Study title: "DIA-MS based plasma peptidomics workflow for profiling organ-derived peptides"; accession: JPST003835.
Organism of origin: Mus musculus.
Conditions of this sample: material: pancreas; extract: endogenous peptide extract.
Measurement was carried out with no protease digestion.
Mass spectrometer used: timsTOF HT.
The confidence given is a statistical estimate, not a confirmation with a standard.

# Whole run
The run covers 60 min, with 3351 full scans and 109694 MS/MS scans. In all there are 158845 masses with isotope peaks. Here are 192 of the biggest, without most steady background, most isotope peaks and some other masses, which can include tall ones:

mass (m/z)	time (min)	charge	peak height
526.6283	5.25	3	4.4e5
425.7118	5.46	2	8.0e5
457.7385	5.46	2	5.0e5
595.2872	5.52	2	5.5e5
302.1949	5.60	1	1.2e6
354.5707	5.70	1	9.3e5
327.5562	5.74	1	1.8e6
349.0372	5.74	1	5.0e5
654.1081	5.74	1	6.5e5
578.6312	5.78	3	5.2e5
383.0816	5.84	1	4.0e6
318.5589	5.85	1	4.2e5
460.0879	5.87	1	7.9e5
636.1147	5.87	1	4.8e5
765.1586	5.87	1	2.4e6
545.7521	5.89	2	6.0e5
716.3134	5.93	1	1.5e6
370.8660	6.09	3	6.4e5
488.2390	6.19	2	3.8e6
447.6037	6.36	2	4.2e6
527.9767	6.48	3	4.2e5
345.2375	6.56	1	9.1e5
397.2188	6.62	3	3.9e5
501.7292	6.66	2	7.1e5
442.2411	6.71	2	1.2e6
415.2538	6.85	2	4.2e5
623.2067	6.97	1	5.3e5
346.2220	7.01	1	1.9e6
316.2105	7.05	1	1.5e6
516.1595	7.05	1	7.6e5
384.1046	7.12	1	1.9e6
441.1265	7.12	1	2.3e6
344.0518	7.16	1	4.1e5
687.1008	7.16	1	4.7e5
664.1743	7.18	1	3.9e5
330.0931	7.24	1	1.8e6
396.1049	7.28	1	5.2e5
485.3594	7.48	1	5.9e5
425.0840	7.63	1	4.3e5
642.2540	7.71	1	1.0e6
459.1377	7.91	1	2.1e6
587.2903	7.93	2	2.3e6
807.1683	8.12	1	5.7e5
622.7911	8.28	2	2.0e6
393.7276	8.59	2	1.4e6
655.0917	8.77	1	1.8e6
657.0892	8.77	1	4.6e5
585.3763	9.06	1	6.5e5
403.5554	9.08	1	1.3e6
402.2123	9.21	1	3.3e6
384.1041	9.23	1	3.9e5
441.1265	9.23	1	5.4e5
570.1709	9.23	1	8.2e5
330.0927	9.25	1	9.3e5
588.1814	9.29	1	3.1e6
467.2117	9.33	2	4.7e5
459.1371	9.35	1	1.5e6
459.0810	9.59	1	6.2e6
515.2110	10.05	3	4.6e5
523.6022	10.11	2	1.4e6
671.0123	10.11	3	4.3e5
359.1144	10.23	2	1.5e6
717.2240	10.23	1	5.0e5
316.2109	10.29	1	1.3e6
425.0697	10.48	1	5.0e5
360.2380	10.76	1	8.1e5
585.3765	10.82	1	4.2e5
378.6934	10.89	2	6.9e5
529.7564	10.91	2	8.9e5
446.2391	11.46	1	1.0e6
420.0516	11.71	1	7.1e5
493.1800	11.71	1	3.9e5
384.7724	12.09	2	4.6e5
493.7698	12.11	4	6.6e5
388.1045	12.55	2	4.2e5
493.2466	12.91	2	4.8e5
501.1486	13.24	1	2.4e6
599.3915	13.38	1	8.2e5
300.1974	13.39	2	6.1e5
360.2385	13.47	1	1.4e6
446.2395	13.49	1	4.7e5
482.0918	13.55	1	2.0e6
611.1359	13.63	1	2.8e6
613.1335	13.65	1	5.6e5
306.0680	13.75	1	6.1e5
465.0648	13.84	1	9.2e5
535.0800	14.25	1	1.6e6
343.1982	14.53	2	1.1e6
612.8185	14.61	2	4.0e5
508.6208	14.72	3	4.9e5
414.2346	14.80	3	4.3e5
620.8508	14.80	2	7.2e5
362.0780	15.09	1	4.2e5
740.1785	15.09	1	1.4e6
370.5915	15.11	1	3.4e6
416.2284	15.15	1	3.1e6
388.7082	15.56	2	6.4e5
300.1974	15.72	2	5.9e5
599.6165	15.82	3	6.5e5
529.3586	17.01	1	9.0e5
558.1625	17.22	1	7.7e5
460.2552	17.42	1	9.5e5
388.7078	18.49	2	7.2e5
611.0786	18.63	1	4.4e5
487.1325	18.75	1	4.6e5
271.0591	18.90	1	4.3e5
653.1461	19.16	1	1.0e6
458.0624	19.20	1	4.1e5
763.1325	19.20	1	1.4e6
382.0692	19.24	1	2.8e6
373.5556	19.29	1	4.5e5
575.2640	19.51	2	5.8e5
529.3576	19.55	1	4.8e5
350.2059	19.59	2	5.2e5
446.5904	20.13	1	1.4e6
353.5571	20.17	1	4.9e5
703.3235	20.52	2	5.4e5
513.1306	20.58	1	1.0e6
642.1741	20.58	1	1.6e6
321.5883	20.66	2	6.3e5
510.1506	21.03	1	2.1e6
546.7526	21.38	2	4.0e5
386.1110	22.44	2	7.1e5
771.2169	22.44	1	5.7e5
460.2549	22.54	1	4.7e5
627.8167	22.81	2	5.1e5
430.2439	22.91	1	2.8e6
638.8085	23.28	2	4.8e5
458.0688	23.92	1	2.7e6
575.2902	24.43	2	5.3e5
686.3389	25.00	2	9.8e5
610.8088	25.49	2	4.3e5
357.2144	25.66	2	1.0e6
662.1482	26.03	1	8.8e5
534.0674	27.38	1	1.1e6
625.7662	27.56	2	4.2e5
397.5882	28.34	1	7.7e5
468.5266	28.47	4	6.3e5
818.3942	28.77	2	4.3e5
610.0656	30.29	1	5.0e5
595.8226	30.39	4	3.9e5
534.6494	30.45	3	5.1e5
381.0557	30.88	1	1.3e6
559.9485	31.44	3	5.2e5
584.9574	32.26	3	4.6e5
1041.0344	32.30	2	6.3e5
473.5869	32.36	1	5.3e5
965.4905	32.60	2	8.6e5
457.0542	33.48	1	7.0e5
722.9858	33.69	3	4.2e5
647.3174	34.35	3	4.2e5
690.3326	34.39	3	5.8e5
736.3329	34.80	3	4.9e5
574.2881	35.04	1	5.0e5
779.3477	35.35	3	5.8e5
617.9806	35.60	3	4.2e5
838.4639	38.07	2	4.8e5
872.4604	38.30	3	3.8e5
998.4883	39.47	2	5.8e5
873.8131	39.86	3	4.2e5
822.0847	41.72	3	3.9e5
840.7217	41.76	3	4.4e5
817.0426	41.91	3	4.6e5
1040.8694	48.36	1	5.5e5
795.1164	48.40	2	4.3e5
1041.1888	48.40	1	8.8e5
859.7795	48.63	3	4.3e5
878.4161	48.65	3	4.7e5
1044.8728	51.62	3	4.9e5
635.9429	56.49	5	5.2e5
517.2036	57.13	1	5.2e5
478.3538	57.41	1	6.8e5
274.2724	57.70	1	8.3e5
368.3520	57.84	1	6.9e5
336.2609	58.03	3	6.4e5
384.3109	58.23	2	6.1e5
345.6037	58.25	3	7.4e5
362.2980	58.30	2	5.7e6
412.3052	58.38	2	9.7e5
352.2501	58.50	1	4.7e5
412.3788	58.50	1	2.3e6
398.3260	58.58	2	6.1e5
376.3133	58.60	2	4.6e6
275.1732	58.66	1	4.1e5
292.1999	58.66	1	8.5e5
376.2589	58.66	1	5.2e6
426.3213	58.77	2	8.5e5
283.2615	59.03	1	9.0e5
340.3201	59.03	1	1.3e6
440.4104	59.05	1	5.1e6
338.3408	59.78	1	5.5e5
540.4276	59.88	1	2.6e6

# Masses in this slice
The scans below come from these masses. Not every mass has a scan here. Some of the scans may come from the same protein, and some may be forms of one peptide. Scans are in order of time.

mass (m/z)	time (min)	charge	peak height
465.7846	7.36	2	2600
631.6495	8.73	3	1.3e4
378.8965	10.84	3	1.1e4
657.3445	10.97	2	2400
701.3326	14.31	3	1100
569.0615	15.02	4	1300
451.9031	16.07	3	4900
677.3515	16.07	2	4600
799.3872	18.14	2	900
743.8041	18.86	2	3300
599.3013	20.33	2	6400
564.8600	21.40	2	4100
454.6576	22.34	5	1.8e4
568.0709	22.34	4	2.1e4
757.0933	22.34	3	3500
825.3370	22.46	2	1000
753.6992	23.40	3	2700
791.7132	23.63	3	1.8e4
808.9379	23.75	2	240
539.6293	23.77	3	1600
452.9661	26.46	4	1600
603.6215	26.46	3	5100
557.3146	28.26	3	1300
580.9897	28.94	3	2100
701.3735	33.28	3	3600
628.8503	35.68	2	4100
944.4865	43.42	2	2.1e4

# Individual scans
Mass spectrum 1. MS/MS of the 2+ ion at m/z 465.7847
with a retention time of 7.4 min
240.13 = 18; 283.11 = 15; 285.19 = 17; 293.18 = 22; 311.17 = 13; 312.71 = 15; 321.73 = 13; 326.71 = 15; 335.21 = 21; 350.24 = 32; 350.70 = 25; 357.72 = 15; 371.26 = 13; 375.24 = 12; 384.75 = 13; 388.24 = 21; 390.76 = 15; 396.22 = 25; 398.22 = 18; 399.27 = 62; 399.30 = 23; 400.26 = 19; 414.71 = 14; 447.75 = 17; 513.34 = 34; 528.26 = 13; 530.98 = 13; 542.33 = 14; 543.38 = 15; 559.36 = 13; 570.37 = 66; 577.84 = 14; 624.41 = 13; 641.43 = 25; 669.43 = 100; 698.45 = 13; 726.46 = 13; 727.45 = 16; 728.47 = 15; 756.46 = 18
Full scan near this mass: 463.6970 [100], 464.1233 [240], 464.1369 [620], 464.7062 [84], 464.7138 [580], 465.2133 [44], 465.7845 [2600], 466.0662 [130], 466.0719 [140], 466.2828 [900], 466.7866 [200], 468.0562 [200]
Assigned peaks: 285.19 -> b3 | 542.33 -> b5 | 726.46 -> b7 | 756.46 -> y7-H2O | 396.22 -> b4-H2O
Top candidate: GVKEKALVS (low, 45%); or another sequence or form (low, 55%)
Source protein: Albumin (Alb, P07724), if the peptide is right

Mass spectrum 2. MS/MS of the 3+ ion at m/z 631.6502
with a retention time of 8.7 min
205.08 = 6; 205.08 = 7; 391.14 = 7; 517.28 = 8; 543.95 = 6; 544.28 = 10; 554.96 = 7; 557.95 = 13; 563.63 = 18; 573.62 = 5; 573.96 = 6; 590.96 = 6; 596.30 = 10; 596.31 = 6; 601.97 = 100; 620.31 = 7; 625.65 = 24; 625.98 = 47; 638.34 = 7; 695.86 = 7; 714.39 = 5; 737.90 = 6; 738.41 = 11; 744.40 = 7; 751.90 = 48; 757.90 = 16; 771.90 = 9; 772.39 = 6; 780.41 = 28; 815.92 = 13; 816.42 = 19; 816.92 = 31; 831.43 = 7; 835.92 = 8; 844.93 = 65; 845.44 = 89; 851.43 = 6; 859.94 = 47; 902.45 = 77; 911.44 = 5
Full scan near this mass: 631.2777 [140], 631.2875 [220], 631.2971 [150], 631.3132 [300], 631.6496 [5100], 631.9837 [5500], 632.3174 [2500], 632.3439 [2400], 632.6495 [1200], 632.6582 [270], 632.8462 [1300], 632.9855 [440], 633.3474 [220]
Assigned peaks: 205.08 -> y2 | 391.14 -> y4 | 744.40 -> y14++ | 816.42 -> y16++ | 859.94 -> y17++ | 573.62 -> y17+++ | 517.28 -> b10++ | 638.34 -> b12++ | 751.90 -> b15++ | 780.41 -> b16++ | 844.93 -> b17++ | 902.45 -> b18++ | 851.43 -> y17-NH3++ | 771.90 -> b16-NH3++ | 835.92 -> b17-H2O++ | 625.65 -> precursor-H2O+++ | 625.98 -> precursor-NH3+++ | 573.96 -> y17+++ isotope | 816.92 -> y16++ isotope | 845.44 -> b17++ isotope
Top candidate: SSSGSSKQRKELGGLGEDA (high, 99%)
Source protein: Protein canopy homolog 3 (Cnpy3, Q9DAU1)

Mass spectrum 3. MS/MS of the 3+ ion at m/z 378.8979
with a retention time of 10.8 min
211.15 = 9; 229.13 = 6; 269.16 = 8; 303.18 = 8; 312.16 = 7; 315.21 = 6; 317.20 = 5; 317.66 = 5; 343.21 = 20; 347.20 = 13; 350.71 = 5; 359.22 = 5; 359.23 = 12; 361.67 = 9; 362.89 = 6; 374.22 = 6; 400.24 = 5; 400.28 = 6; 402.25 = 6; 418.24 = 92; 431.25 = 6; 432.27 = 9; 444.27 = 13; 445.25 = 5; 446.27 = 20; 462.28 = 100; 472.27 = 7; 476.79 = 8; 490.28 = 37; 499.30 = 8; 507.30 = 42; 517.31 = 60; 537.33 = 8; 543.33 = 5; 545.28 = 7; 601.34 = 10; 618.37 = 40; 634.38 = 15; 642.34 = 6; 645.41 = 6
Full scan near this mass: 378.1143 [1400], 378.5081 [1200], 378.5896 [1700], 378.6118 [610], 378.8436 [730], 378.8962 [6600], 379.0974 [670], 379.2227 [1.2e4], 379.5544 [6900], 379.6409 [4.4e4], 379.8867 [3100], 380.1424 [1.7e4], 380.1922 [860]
Assigned peaks: 317.20 -> y3 | 418.24 -> y4 | 517.31 -> y5 | 645.41 -> y6 | 343.21 -> b3 | 490.28 -> b4 | 618.37 -> b5 | 359.23 -> b6++ | 229.13 -> y2-NH3 | 400.24 -> y4-H2O | 499.30 -> y5-H2O | 431.25 -> y8-H2O++ | 472.27 -> b4-H2O | 601.34 -> b5-NH3 | 350.71 -> b6-NH3++ | 315.21 -> a3 | 462.28 -> a4
Top candidate: RVSFKVTARA (high, 99%)
Source protein: Sodium/potassium-transporting ATPase subunit beta-3 (Atp1b3, P97370)

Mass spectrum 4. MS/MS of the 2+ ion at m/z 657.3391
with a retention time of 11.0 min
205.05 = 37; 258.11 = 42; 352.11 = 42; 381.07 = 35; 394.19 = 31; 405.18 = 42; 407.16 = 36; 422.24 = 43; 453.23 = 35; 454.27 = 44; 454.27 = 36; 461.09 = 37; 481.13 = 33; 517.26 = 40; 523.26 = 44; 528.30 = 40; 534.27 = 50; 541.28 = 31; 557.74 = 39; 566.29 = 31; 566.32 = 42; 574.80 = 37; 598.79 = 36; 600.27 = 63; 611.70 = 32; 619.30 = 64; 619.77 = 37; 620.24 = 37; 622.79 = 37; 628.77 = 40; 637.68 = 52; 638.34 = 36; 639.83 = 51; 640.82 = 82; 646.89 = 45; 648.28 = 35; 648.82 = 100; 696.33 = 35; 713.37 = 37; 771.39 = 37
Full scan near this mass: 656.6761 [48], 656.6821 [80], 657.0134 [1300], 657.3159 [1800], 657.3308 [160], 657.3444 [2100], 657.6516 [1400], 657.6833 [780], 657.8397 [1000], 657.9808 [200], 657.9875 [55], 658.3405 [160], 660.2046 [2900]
Assigned peaks: nothing assigned
Top candidate: no confident match

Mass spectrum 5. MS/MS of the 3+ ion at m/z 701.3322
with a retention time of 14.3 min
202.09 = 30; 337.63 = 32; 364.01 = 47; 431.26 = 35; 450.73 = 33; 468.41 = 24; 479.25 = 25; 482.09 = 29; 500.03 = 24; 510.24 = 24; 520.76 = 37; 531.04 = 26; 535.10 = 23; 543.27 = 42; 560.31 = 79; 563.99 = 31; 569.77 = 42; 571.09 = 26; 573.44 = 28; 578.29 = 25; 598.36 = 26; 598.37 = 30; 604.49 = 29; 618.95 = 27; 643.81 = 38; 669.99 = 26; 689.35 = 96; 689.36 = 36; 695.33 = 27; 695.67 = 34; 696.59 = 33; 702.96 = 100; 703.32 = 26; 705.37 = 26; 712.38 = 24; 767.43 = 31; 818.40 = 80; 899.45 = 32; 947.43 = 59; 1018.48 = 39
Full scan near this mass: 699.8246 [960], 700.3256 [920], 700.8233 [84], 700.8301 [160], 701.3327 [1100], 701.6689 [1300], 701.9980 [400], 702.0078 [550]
Assigned peaks: 431.26 -> y4 | 560.31 -> y5 | 689.35 -> y6 | 818.40 -> y7 | 947.43 -> y8 | 1018.48 -> y9 | 598.36 -> b6 | 899.45 -> b9 | 578.29 -> b12++ | 543.27 -> y5-NH3 | 569.77 -> b12-NH3++ | 695.33 -> precursor-H2O+++ | 695.67 -> precursor-NH3+++
Top candidate: KELGGLGEDANAEEEEGVQK (fairly high, 90%)
Source protein: Protein canopy homolog 3 (Cnpy3, Q9DAU1)

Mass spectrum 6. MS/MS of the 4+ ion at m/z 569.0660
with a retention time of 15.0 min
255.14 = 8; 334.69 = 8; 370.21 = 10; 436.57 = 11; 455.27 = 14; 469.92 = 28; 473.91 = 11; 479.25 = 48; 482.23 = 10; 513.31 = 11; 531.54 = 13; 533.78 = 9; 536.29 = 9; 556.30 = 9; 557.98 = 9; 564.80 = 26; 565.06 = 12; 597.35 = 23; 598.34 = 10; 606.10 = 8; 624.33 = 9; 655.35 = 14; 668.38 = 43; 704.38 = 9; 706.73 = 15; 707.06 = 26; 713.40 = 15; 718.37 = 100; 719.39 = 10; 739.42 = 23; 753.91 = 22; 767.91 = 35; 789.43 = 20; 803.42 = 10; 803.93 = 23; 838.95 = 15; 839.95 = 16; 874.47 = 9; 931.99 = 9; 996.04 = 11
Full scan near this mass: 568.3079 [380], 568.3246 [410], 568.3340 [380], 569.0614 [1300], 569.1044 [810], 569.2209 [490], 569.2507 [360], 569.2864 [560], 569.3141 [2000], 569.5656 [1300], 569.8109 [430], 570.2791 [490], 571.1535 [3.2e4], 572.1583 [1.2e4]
Assigned peaks: 597.35 -> y5 | 668.38 -> y6 | 334.69 -> y6++ | 739.42 -> y7 | 370.21 -> y7++ | 455.27 -> y13+++ | 996.04 -> y18++ | 533.78 -> b9++ | 436.57 -> b12+++ | 718.37 -> b13++ | 479.25 -> b13+++ | 767.91 -> b14++ | 803.42 -> b15++ | 838.95 -> b16++ | 874.47 -> b17++ | 706.73 -> b20+++ | 255.14 -> a3 | 564.80 -> precursor-NH3++++ | 565.06 -> precursor-NH3++++ isotope | 707.06 -> b20+++ isotope
Top candidate: PQGQRDLDRIAGQVAAANKKH (fairly high, 90%)
Source protein: Small ribosomal subunit protein eS19 (Rps19, Q9CZX8)

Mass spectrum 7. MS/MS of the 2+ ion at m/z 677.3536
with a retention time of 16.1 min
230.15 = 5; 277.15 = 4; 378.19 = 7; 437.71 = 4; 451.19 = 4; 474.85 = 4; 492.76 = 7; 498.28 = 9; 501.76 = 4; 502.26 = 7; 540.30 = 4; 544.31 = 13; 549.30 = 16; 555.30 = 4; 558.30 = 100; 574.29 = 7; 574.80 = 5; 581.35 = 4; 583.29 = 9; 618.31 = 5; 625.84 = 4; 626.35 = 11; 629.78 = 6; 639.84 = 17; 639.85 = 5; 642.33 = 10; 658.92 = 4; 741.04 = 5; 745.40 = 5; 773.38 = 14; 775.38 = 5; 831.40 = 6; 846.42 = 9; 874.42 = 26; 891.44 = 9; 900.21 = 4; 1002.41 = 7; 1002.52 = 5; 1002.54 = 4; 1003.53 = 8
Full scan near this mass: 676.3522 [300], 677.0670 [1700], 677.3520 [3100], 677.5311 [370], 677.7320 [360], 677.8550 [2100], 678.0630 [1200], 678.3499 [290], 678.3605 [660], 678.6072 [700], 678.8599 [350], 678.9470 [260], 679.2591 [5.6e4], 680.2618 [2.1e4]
Assigned peaks: 498.28 -> b6 | 555.30 -> b7 | 642.33 -> b8 | 773.38 -> b9 | 874.42 -> b10 | 437.71 -> b10++ | 1002.52 -> b11 | 501.76 -> b11++ | 558.30 -> b12++ | 639.84 -> b13++ | 378.19 -> b9-H2O++ | 492.76 -> b11-H2O++ | 549.30 -> b12-H2O++ | 230.15 -> int(TK)
Top candidate: RGGAGVGSMTKIYG (high, 99%)
Source protein: Small ribosomal subunit protein eS19 (Rps19, Q9CZX8)

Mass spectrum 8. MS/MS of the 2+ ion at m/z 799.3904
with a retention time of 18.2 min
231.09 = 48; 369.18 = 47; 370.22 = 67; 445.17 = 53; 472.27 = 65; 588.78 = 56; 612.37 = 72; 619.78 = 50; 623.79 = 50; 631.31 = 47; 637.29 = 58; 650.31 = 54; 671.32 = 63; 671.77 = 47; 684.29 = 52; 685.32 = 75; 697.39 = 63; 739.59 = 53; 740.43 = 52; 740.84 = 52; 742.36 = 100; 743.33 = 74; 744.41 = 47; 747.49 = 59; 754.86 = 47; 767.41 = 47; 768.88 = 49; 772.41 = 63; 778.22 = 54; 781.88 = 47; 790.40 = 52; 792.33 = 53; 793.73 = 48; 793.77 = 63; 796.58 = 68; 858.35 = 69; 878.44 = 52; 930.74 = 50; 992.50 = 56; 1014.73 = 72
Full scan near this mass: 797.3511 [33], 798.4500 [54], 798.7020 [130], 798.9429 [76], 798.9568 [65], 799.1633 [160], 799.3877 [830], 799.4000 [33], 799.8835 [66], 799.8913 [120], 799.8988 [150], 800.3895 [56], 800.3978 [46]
Assigned peaks: 612.37 -> y6 | 740.43 -> y7 | 742.36 -> y14++ | 858.35 -> b8 | 685.32 -> b13++ | 790.40 -> precursor-H2O++
Top candidate: NAEEEEGVQKASPLP (fairly high, 90%)
Source protein: Protein canopy homolog 3 (Cnpy3, Q9DAU1)

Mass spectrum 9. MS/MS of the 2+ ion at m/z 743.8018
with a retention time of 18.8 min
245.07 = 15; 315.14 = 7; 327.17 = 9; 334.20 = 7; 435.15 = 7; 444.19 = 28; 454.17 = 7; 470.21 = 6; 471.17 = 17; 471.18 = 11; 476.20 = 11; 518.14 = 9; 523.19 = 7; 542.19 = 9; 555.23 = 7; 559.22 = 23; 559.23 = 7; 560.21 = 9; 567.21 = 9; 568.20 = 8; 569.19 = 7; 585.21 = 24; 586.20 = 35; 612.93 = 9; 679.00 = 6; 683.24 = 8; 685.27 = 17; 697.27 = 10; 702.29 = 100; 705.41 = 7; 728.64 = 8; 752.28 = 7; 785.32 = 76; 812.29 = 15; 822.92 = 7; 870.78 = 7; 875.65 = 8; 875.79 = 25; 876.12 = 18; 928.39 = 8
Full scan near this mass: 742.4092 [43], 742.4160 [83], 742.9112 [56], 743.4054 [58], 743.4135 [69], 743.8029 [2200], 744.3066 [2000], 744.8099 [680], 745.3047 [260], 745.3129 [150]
Assigned peaks: 476.20 -> y4 | 702.29 -> y6 | 928.39 -> y8 | 315.14 -> b2 | 444.19 -> b3 | 559.22 -> b4 | 785.32 -> b6 | 685.27 -> y6-NH3 | 542.19 -> b4-NH3 | 471.17 -> int(EDPE) | 585.21 -> int(PEDEN) | 697.27 -> int(PEPEDE)
Top candidate: WQEDPEPEDENV (fairly high, 90%)
Source protein: NADH dehydrogenase [ubiquinone] 1 beta subcomplex subunit 11, mitochondrial (Ndufb11, O09111)

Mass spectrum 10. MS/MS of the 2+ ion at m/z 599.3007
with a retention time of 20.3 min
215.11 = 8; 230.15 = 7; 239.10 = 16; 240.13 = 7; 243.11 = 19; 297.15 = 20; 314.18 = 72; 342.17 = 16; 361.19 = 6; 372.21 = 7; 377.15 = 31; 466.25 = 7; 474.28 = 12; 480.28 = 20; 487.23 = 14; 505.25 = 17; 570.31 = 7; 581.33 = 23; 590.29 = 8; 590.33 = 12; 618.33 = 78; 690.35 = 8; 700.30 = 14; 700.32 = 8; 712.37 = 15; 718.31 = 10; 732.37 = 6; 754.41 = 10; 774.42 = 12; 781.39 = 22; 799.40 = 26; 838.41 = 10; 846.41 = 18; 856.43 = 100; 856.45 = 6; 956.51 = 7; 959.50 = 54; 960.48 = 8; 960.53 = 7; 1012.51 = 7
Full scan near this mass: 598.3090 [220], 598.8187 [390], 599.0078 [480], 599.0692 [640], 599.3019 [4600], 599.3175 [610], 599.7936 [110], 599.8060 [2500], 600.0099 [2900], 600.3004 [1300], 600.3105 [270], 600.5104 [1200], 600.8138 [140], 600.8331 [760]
Against scan 7, this peptide measures about 156.11 Da lighter. Moved by the same mass: that scan's b6 to 342.17 (b5 here), b10 to 718.31 (b9 here), b11 to 846.41 (b10 here).
Assigned peaks: 239.10 -> y2 | 480.28 -> y4 | 581.33 -> y5 | 712.37 -> y6 | 799.40 -> y7 | 856.43 -> y8 | 1012.51 -> y10 | 243.11 -> b4 | 342.17 -> b5 | 718.31 -> b9 | 846.41 -> b10 | 959.50 -> b11 | 781.39 -> y7-H2O | 838.41 -> y8-H2O | 700.30 -> b9-H2O | 314.18 -> a5 | 590.29 -> precursor-H2O++ | 230.15 -> int(TK) | 361.19 -> int(MTK) | 377.15 -> int(GSMT)
Top candidate: GGAGVGSMTKIYG (high, 99%)
Source protein: Small ribosomal subunit protein eS19 (Rps19, Q9CZX8)

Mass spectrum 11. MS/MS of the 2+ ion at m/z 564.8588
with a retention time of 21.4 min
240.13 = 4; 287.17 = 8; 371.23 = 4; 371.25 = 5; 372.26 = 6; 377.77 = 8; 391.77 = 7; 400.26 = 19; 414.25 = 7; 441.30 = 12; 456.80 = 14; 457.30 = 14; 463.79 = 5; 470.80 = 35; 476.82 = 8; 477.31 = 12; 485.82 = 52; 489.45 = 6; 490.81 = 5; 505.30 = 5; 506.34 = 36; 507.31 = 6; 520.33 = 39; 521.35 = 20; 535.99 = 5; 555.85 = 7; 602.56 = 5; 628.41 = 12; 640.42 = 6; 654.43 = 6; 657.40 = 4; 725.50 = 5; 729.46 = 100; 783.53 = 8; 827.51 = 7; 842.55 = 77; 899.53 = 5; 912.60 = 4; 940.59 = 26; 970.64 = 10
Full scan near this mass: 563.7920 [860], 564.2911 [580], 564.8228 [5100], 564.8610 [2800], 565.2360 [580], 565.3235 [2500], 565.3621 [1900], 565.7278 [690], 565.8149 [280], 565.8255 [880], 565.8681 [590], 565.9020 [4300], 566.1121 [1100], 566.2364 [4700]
Assigned peaks: 628.41 -> y6 | 729.46 -> y7 | 842.55 -> y8 | 970.64 -> y9 | 485.82 -> y9++ | 521.35 -> y10++ | 287.17 -> b3 | 400.26 -> b4 | 657.40 -> b6 | 827.51 -> b8 | 414.25 -> b8++ | 940.59 -> b9 | 470.80 -> b9++ | 520.33 -> b10++ | 476.82 -> y9-H2O++ | 477.31 -> y9-NH3++ | 912.60 -> a9 | 555.85 -> precursor-H2O++
Top candidate: SAKITRLGLVA (high, 99%)
Source protein: Beta-1-syntrophin (Sntb1, Q99L88)

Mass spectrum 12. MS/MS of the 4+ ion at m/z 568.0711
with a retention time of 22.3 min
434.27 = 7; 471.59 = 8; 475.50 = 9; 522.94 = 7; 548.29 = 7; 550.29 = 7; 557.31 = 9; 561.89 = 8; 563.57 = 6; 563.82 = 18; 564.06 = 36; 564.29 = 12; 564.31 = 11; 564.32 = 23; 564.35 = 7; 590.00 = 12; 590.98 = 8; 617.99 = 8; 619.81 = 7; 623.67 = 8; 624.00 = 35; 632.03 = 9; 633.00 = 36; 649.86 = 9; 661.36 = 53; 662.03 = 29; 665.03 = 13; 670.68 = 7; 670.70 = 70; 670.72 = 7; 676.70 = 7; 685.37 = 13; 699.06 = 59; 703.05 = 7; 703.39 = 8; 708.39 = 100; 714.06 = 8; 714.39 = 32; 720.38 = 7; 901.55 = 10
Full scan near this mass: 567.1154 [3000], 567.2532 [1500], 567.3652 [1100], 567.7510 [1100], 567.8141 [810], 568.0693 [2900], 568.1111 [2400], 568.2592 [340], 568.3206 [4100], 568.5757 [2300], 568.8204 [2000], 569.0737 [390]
Assigned peaks: 901.55 -> y8 | 564.29 -> b10++ | 720.38 -> b13++ | 633.00 -> b17+++ | 670.70 -> b18+++ | 708.39 -> b19+++ | 563.57 -> precursor-H2O++++
Top candidate: (ac)-AMNGRARKEAIQATARELLK (fairly high, 90%)
Source protein: Aspartyl aminopeptidase (Dnpep, Q9Z2W0)

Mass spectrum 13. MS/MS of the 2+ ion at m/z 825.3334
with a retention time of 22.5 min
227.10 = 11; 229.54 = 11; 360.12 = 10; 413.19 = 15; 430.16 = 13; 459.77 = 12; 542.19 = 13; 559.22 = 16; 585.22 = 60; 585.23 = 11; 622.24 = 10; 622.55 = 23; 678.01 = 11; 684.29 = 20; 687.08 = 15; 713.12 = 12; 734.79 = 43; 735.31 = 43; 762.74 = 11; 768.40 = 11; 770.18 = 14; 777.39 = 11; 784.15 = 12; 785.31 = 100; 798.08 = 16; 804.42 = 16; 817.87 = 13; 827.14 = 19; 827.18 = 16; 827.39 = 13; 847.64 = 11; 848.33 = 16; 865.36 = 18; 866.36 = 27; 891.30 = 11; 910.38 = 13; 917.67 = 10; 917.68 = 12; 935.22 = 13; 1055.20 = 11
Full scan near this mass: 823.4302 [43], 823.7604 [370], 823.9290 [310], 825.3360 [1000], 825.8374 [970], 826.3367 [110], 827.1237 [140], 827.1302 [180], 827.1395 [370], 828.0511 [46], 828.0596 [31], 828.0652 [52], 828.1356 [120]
Compared with scan 9, this peptide measures about 163.06 Da heavier. The peaks in common include that scan's b4 and b6. Moved by the same mass: that scan's y6 to 865.36 (y7 here).
Assigned peaks: 865.36 -> y7 | 559.22 -> b4 | 785.31 -> b6 | 622.24 -> y5-NH3 | 848.33 -> y7-NH3 | 542.19 -> b4-NH3 | 585.22 -> int(PEDEN) | 684.29 -> int(PEDENV)
Top candidate: WQEDPEPEDENVY (low, 60%); or another sequence or form (low, 40%)
Source protein: NADH dehydrogenase [ubiquinone] 1 beta subcomplex subunit 11, mitochondrial (Ndufb11, O09111), if the peptide is right

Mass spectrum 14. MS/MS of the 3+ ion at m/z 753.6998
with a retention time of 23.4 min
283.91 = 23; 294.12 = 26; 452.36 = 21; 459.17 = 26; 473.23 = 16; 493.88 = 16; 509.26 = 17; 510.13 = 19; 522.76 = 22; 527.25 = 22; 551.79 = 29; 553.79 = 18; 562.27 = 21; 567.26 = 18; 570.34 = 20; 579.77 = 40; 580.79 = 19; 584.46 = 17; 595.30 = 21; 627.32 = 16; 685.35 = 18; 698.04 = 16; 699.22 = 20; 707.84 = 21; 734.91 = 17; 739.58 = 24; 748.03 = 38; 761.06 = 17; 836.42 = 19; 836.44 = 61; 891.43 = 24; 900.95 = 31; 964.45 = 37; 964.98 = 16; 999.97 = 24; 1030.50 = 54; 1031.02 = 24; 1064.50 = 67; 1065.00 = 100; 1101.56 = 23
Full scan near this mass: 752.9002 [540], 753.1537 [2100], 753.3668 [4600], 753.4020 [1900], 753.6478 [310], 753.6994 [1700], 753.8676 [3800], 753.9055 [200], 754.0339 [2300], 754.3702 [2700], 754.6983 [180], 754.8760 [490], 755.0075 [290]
Assigned peaks: 473.23 -> y4 | 891.43 -> y8 | 1101.56 -> y10 | 836.44 -> y16++ | 900.95 -> y17++ | 459.17 -> b4 | 579.77 -> b11++ | 999.97 -> b19++ | 1064.50 -> b20++ | 527.25 -> b10-H2O++ | 836.42 -> b16-H2O++ | 748.03 -> precursor-NH3+++ | 1065.00 -> b20++ isotope
Top candidate: AEEEEGVQKASPLPHSPPDEL (fairly high, 90%)
Source protein: Protein canopy homolog 3 (Cnpy3, Q9DAU1)

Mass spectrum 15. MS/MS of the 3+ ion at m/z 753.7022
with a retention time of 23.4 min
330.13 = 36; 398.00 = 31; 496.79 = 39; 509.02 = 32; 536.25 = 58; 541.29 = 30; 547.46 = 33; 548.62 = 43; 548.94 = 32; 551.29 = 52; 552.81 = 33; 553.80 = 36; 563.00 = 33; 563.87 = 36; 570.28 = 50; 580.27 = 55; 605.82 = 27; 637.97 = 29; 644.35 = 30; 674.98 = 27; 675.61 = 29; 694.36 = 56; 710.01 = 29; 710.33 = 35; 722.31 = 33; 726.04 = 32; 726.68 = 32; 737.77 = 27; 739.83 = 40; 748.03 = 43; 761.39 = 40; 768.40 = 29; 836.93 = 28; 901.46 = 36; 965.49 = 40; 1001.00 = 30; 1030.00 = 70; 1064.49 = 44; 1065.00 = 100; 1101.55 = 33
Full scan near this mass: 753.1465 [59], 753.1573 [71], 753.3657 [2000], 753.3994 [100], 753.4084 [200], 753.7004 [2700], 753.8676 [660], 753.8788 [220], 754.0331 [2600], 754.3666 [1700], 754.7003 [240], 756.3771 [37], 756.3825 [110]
Assigned peaks: 570.28 -> y5 | 1101.55 -> y10 | 694.36 -> y13++ | 965.49 -> y18++ | 1030.00 -> y19++ | 330.13 -> b3 | 536.25 -> b10++ | 1064.49 -> b20++ | 748.03 -> precursor-NH3+++
Top candidate: AEEEEGVQKASPLPHSPPDEL (fairly high, 90%)
Source protein: Protein canopy homolog 3 (Cnpy3, Q9DAU1)

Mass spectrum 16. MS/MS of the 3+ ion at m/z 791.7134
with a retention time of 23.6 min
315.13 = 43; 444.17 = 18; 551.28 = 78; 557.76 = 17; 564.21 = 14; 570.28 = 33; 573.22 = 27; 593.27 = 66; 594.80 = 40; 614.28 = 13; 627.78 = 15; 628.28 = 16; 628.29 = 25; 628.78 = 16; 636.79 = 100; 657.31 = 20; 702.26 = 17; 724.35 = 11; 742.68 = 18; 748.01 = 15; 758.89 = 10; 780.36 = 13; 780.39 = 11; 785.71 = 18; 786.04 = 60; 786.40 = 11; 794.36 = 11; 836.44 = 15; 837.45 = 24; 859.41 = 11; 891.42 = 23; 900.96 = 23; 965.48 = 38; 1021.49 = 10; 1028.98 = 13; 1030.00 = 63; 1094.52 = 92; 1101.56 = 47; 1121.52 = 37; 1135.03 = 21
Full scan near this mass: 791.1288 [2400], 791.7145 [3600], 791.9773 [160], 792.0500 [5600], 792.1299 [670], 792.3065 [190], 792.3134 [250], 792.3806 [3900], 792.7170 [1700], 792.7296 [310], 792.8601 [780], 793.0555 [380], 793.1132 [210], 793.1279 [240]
Compared with scan 15, this peptide measures about 114.03 Da heavier. The peaks in common include scan 15's y5, y10, y18++ and y19++. Shifted by that mass, divided by the ion's charge: scan 15's b3 to 444.17 (b4 here), b10++ to 593.27 (b11++ here), b20++ to 1121.52 (b21++ here).
Assigned peaks: 570.28 -> y5 | 657.31 -> y6 | 794.36 -> y7 | 891.42 -> y8 | 1101.56 -> y10 | 551.28 -> y10++ | 594.80 -> y11++ | 836.44 -> y16++ | 900.96 -> y17++ | 965.48 -> y18++ | 1030.00 -> y19++ | 1094.52 -> y20++ | 315.13 -> b3 | 444.17 -> b4 | 573.22 -> b5 | 702.26 -> b6 | 557.76 -> b10++ | 593.27 -> b11++ | 636.79 -> b12++ | 1121.52 -> b21++ | 1021.49 -> y19-NH3++ | 627.78 -> b12-H2O++ | 628.28 -> b12-NH3++ | 785.71 -> precursor-H2O+++ | 786.04 -> precursor-NH3+++ | 628.78 -> b12-NH3++ isotope
Top candidate: NAEEEEGVQKASPLPHSPPDEL (high, 99%)
Source protein: Protein canopy homolog 3 (Cnpy3, Q9DAU1)

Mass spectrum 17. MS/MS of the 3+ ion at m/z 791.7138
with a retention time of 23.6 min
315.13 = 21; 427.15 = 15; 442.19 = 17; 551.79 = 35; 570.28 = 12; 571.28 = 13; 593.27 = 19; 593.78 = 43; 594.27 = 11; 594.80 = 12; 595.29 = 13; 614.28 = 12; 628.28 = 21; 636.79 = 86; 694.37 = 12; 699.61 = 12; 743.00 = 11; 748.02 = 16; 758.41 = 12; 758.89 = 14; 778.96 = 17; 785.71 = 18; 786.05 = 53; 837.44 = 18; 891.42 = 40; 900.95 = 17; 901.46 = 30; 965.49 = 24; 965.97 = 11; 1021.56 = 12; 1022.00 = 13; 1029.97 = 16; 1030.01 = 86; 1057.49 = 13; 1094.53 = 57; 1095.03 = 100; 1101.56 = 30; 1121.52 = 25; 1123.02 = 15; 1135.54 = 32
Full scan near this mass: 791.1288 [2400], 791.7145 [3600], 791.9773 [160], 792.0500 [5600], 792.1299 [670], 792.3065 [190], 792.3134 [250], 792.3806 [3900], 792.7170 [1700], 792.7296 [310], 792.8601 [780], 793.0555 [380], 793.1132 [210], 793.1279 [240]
Same precursor as scan 16 and at about the same time. The peaks in common include scan 16's b21++, y5, y8, y10, y11++, y18++, y19++ and y20++.
Assigned peaks: 570.28 -> y5 | 891.42 -> y8 | 1101.56 -> y10 | 594.80 -> y11++ | 694.37 -> y13++ | 965.49 -> y18++ | 1030.01 -> y19++ | 1094.53 -> y20++ | 315.13 -> b3 | 593.27 -> b11++ | 636.79 -> b12++ | 1121.52 -> b21++ | 427.15 -> b4-NH3 | 628.28 -> b12-NH3++ | 785.71 -> precursor-H2O+++ | 786.05 -> precursor-NH3+++ | 1095.03 -> y20++ isotope
Top candidate: NAEEEEGVQKASPLPHSPPDEL (fairly high, 90%)
Source protein: Protein canopy homolog 3 (Cnpy3, Q9DAU1)

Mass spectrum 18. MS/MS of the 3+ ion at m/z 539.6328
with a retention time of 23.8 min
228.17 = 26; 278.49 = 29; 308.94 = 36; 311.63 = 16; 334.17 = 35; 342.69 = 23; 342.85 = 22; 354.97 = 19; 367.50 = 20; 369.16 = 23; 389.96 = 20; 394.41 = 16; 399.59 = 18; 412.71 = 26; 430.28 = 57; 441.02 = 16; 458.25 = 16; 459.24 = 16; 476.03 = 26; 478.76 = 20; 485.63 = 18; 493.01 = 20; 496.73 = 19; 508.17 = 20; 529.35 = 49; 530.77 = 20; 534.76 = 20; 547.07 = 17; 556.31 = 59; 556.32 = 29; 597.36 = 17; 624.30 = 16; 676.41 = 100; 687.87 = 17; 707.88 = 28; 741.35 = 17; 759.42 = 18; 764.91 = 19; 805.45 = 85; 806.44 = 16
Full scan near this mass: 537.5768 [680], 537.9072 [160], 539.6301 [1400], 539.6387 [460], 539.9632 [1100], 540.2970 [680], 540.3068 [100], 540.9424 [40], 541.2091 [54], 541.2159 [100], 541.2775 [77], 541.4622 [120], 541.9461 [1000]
Assigned peaks: 430.28 -> y4 | 529.35 -> y5 | 676.41 -> y6 | 805.45 -> y7 | 759.42 -> y13++ | 228.17 -> b2 | 556.31 -> b5 | 342.69 -> b6++ | 707.88 -> b12++ | 458.25 -> y8-H2O++ | 334.17 -> b6-NH3++
Top candidate: VKDVNQQEFVRALA (high, 99%)
Source protein: Small ribosomal subunit protein eS19 (Rps19, Q9CZX8)

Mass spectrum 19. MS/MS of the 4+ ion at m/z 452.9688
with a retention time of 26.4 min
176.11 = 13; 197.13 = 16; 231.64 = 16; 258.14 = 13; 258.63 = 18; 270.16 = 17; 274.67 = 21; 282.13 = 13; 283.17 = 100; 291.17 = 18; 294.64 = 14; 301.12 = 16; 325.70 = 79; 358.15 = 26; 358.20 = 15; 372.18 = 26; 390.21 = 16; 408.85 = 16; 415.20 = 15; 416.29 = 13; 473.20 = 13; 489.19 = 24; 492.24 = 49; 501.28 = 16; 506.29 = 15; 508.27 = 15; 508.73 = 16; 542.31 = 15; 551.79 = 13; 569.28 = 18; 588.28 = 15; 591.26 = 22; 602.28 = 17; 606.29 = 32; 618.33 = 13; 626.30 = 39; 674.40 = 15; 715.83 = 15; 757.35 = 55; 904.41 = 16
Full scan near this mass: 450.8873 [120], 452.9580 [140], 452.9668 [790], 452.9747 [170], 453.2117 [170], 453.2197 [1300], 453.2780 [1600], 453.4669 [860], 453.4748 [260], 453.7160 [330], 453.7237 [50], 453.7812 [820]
Assigned peaks: 569.28 -> y4 | 626.30 -> y5 | 757.35 -> y6 | 904.41 -> y7 | 602.28 -> y10++ | 492.24 -> b4 | 606.29 -> b5 | 588.28 -> b5-H2O | 294.64 -> b5-H2O++ | 358.15 -> int(GHY) | 489.19 -> int(MGHY)
Top candidate: SFKENPTTFMGHYLH (fairly high, 90%)
Source protein: Albumin (Alb, P07724)

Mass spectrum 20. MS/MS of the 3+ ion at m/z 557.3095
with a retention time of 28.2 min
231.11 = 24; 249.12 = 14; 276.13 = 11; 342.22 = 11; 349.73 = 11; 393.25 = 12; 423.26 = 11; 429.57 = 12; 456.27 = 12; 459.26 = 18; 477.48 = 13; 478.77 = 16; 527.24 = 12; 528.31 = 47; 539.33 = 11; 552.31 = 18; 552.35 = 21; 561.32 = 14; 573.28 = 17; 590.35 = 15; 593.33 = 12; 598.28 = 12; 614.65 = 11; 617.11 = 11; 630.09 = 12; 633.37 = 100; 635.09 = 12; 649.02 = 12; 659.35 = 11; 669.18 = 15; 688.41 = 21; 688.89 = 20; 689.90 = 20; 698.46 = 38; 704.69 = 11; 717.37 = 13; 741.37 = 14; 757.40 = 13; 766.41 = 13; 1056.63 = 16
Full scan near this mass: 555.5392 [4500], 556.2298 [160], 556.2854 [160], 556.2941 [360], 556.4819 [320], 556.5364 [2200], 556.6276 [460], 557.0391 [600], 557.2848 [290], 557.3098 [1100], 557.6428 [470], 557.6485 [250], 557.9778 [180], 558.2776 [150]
Assigned peaks: 698.46 -> y6 | 349.73 -> y6++ | 478.77 -> y8++ | 528.31 -> y9++ | 633.37 -> y11++ | 688.41 -> y12-H2O++ | 688.89 -> y12-NH3++ | 598.28 -> b5-NH3 | 249.12 -> a2
Top candidate: EFQPLVEEPKNLVK (fairly high, 90%)
Source protein: Albumin (Alb, P07724)

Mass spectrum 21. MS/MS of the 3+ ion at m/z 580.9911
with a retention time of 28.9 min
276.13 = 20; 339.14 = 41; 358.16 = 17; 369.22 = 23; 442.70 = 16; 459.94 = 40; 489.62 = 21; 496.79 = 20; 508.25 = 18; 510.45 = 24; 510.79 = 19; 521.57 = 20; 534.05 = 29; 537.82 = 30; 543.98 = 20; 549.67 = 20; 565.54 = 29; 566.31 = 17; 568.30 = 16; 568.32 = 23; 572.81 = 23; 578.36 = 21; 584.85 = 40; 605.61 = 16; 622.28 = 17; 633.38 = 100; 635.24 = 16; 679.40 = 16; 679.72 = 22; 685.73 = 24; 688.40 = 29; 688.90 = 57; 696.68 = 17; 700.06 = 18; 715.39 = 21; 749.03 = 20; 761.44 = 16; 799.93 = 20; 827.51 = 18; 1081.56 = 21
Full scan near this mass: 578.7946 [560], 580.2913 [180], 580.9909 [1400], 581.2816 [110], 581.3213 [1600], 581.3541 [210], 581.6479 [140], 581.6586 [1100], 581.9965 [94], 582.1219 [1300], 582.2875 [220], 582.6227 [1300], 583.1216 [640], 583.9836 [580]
Assigned peaks: 827.51 -> y7 | 584.85 -> y10++ | 633.38 -> y11++ | 688.40 -> y12-H2O++ | 688.90 -> y12-NH3++ | 358.16 -> int(VEE) | 568.30 -> int(PLVEE)
Top candidate: AEFQPLVEEPKNLVK (low, 60%); or another sequence or form (low, 40%)
Source protein: Albumin (Alb, P07724), if the peptide is right

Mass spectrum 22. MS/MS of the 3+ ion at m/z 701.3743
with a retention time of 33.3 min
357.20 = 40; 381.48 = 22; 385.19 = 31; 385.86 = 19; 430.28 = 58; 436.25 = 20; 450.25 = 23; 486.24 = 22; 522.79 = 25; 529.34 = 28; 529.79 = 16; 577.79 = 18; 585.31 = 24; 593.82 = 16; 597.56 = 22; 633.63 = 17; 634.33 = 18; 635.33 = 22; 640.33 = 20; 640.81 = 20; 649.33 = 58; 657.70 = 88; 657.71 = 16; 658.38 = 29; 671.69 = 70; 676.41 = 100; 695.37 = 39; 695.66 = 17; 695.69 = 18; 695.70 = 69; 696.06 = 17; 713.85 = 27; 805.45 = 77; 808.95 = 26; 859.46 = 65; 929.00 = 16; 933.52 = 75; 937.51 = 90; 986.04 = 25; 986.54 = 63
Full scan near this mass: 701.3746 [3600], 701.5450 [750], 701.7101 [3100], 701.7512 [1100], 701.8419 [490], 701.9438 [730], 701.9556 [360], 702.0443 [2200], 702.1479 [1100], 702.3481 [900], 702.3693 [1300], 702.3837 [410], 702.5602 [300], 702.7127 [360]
Relative to scan 18, this peptide measures about 485.22 Da heavier. Recurring here: that scan's y4, y5, y6 and y7.
Assigned peaks: 430.28 -> y4 | 529.34 -> y5 | 676.41 -> y6 | 805.45 -> y7 | 933.52 -> y8 | 808.95 -> y14++ | 859.46 -> y15++ | 937.51 -> y17++ | 986.04 -> y18++ | 657.70 -> y18+++ | 385.19 -> b4 | 486.24 -> b5 | 585.31 -> b6 | 649.33 -> b12++ | 713.85 -> b13++ | 929.00 -> y17-NH3++ | 640.33 -> b12-H2O++ | 640.81 -> b12-NH3++ | 357.20 -> a4 | 695.37 -> precursor-H2O+++ | 695.69 -> precursor-NH3+++ | 695.70 -> precursor-H2O+++ isotope
Top candidate: MPGVTVKDVNQQEFVRALA (high, 99%)
Source protein: Small ribosomal subunit protein eS19 (Rps19, Q9CZX8)

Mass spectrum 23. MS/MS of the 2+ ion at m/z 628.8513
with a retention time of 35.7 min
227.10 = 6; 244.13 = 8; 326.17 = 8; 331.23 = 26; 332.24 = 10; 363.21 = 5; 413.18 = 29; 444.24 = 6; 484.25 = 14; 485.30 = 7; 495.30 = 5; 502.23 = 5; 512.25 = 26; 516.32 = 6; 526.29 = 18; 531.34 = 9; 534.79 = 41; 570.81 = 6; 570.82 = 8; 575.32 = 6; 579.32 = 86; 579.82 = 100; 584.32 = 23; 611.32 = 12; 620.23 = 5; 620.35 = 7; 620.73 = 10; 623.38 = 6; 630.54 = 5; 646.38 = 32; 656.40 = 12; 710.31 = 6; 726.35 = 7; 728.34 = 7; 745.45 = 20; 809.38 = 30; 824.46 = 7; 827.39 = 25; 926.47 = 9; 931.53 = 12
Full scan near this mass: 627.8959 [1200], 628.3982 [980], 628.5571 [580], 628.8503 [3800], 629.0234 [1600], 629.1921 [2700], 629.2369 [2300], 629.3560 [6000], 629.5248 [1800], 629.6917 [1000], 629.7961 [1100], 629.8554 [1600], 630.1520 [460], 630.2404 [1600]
Assigned peaks: 331.23 -> y3 | 531.34 -> y5 | 646.38 -> y6 | 745.45 -> y7 | 931.53 -> y8 | 579.32 -> y10++ | 326.17 -> b3 | 512.25 -> b4 | 611.32 -> b5 | 726.35 -> b6 | 827.39 -> b7 | 926.47 -> b8 | 584.32 -> b10++ | 570.81 -> y10-NH3++ | 809.38 -> b7-H2O | 575.32 -> b10-H2O++ | 484.25 -> a4 | 620.35 -> precursor-NH3++ | 413.18 -> int(PEW) | 444.24 -> int(DTVK) | 502.23 -> int(WVDT) | 579.82 -> y10++ isotope
Top candidate: VPEWVDTVKLA (high, 99%)
Source protein: Small ribosomal subunit protein eS19 (Rps19, Q9CZX8)

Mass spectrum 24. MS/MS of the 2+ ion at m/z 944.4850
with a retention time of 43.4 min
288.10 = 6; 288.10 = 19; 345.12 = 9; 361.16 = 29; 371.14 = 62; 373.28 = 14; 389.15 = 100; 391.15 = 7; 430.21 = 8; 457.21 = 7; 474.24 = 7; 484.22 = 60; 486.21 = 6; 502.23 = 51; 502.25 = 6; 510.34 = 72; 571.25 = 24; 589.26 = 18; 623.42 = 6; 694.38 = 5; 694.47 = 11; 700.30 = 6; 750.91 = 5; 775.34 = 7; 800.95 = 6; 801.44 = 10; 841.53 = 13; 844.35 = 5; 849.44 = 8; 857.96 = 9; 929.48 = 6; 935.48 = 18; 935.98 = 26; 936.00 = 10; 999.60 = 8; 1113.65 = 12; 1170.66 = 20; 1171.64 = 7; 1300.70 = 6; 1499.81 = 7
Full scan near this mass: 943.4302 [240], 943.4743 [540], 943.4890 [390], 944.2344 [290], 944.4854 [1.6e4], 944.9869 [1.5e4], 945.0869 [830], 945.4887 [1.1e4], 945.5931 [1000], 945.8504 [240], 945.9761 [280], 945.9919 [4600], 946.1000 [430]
Assigned peaks: 373.28 -> y3 | 510.34 -> y4 | 623.42 -> y5 | 694.47 -> y6 | 841.53 -> y7 | 999.60 -> y9 | 1113.65 -> y10 | 1170.66 -> y11 | 1499.81 -> y14 | 800.95 -> y15++ | 857.96 -> y16++ | 288.10 -> b2 | 389.15 -> b3 | 502.23 -> b4 | 589.26 -> b5 | 775.34 -> b7 | 849.44 -> y16-NH3++ | 371.14 -> b3-H2O | 484.22 -> b4-H2O | 571.25 -> b5-H2O | 700.30 -> b6-H2O | 361.16 -> a3 | 474.24 -> a4 | 935.48 -> precursor-H2O++ | 935.98 -> precursor-NH3++
Top candidate: (ac)-MNTLSEGNGTFAIHLLK (high, 99%)
Source protein: Leukocyte elastase inhibitor (Serpinb9, O08797)

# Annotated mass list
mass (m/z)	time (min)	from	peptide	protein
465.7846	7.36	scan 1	GVKEKALVS (only a guess)	Alb, if the peptide is right
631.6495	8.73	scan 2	SSSGSSKQRKELGGLGEDA	Cnpy3
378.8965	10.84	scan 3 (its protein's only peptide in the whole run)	RVSFKVTARA	Atp1b3 (rests on one peptide)
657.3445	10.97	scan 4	no label	-
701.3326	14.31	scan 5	KELGGLGEDANAEEEEGVQK	Cnpy3
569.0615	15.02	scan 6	PQGQRDLDRIAGQVAAANKKH	Rps19
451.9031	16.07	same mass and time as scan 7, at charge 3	RGGAGVGSMTKIYG	Rps19
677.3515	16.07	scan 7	RGGAGVGSMTKIYG	Rps19
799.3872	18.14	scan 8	NAEEEEGVQKASPLP	Cnpy3
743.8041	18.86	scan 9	WQEDPEPEDENV	Ndufb11
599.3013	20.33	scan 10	GGAGVGSMTKIYG	Rps19
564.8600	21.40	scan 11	SAKITRLGLVA	Sntb1
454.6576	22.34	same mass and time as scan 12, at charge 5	(ac)-AMNGRARKEAIQATARELLK	Dnpep
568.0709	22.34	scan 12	(ac)-AMNGRARKEAIQATARELLK	Dnpep
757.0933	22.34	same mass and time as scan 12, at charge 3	(ac)-AMNGRARKEAIQATARELLK	Dnpep
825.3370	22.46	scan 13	WQEDPEPEDENVY (uncertain)	Ndufb11, if the peptide is right
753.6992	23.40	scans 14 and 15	AEEEEGVQKASPLPHSPPDEL	Cnpy3
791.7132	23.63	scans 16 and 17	NAEEEEGVQKASPLPHSPPDEL	Cnpy3
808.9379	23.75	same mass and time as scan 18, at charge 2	VKDVNQQEFVRALA	Rps19
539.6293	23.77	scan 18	VKDVNQQEFVRALA	Rps19
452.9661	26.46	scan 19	SFKENPTTFMGHYLH	Alb
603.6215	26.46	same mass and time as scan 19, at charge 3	SFKENPTTFMGHYLH	Alb
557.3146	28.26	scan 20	EFQPLVEEPKNLVK	Alb
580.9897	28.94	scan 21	AEFQPLVEEPKNLVK (uncertain)	Alb, if the peptide is right
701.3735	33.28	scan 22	MPGVTVKDVNQQEFVRALA	Rps19
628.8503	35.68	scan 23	VPEWVDTVKLA	Rps19
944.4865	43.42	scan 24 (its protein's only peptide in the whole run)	(ac)-MNTLSEGNGTFAIHLLK	Serpinb9 (rests on one peptide)

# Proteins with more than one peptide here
- Scans 2, 5, 8, 14, 15, 16 and 17: 5 peptides of Protein canopy homolog 3 (Cnpy3, Q9DAU1). These scans cover residues 236-276 of its 276 residues.
- Scans 6, 7, 10, 18, 22 and 23: 6 peptides of Small ribosomal subunit protein eS19 (Rps19, Q9CZX8). These scans cover residues 1-19, 30-40, 67-80 and 125-145 of its 145 residues.
- Scans 19 and 20: 2 peptides of Albumin (Alb, P07724). These scans cover residues 150-164 and 400-413 of its 608 residues. Scans 1 and 21 may belong here too.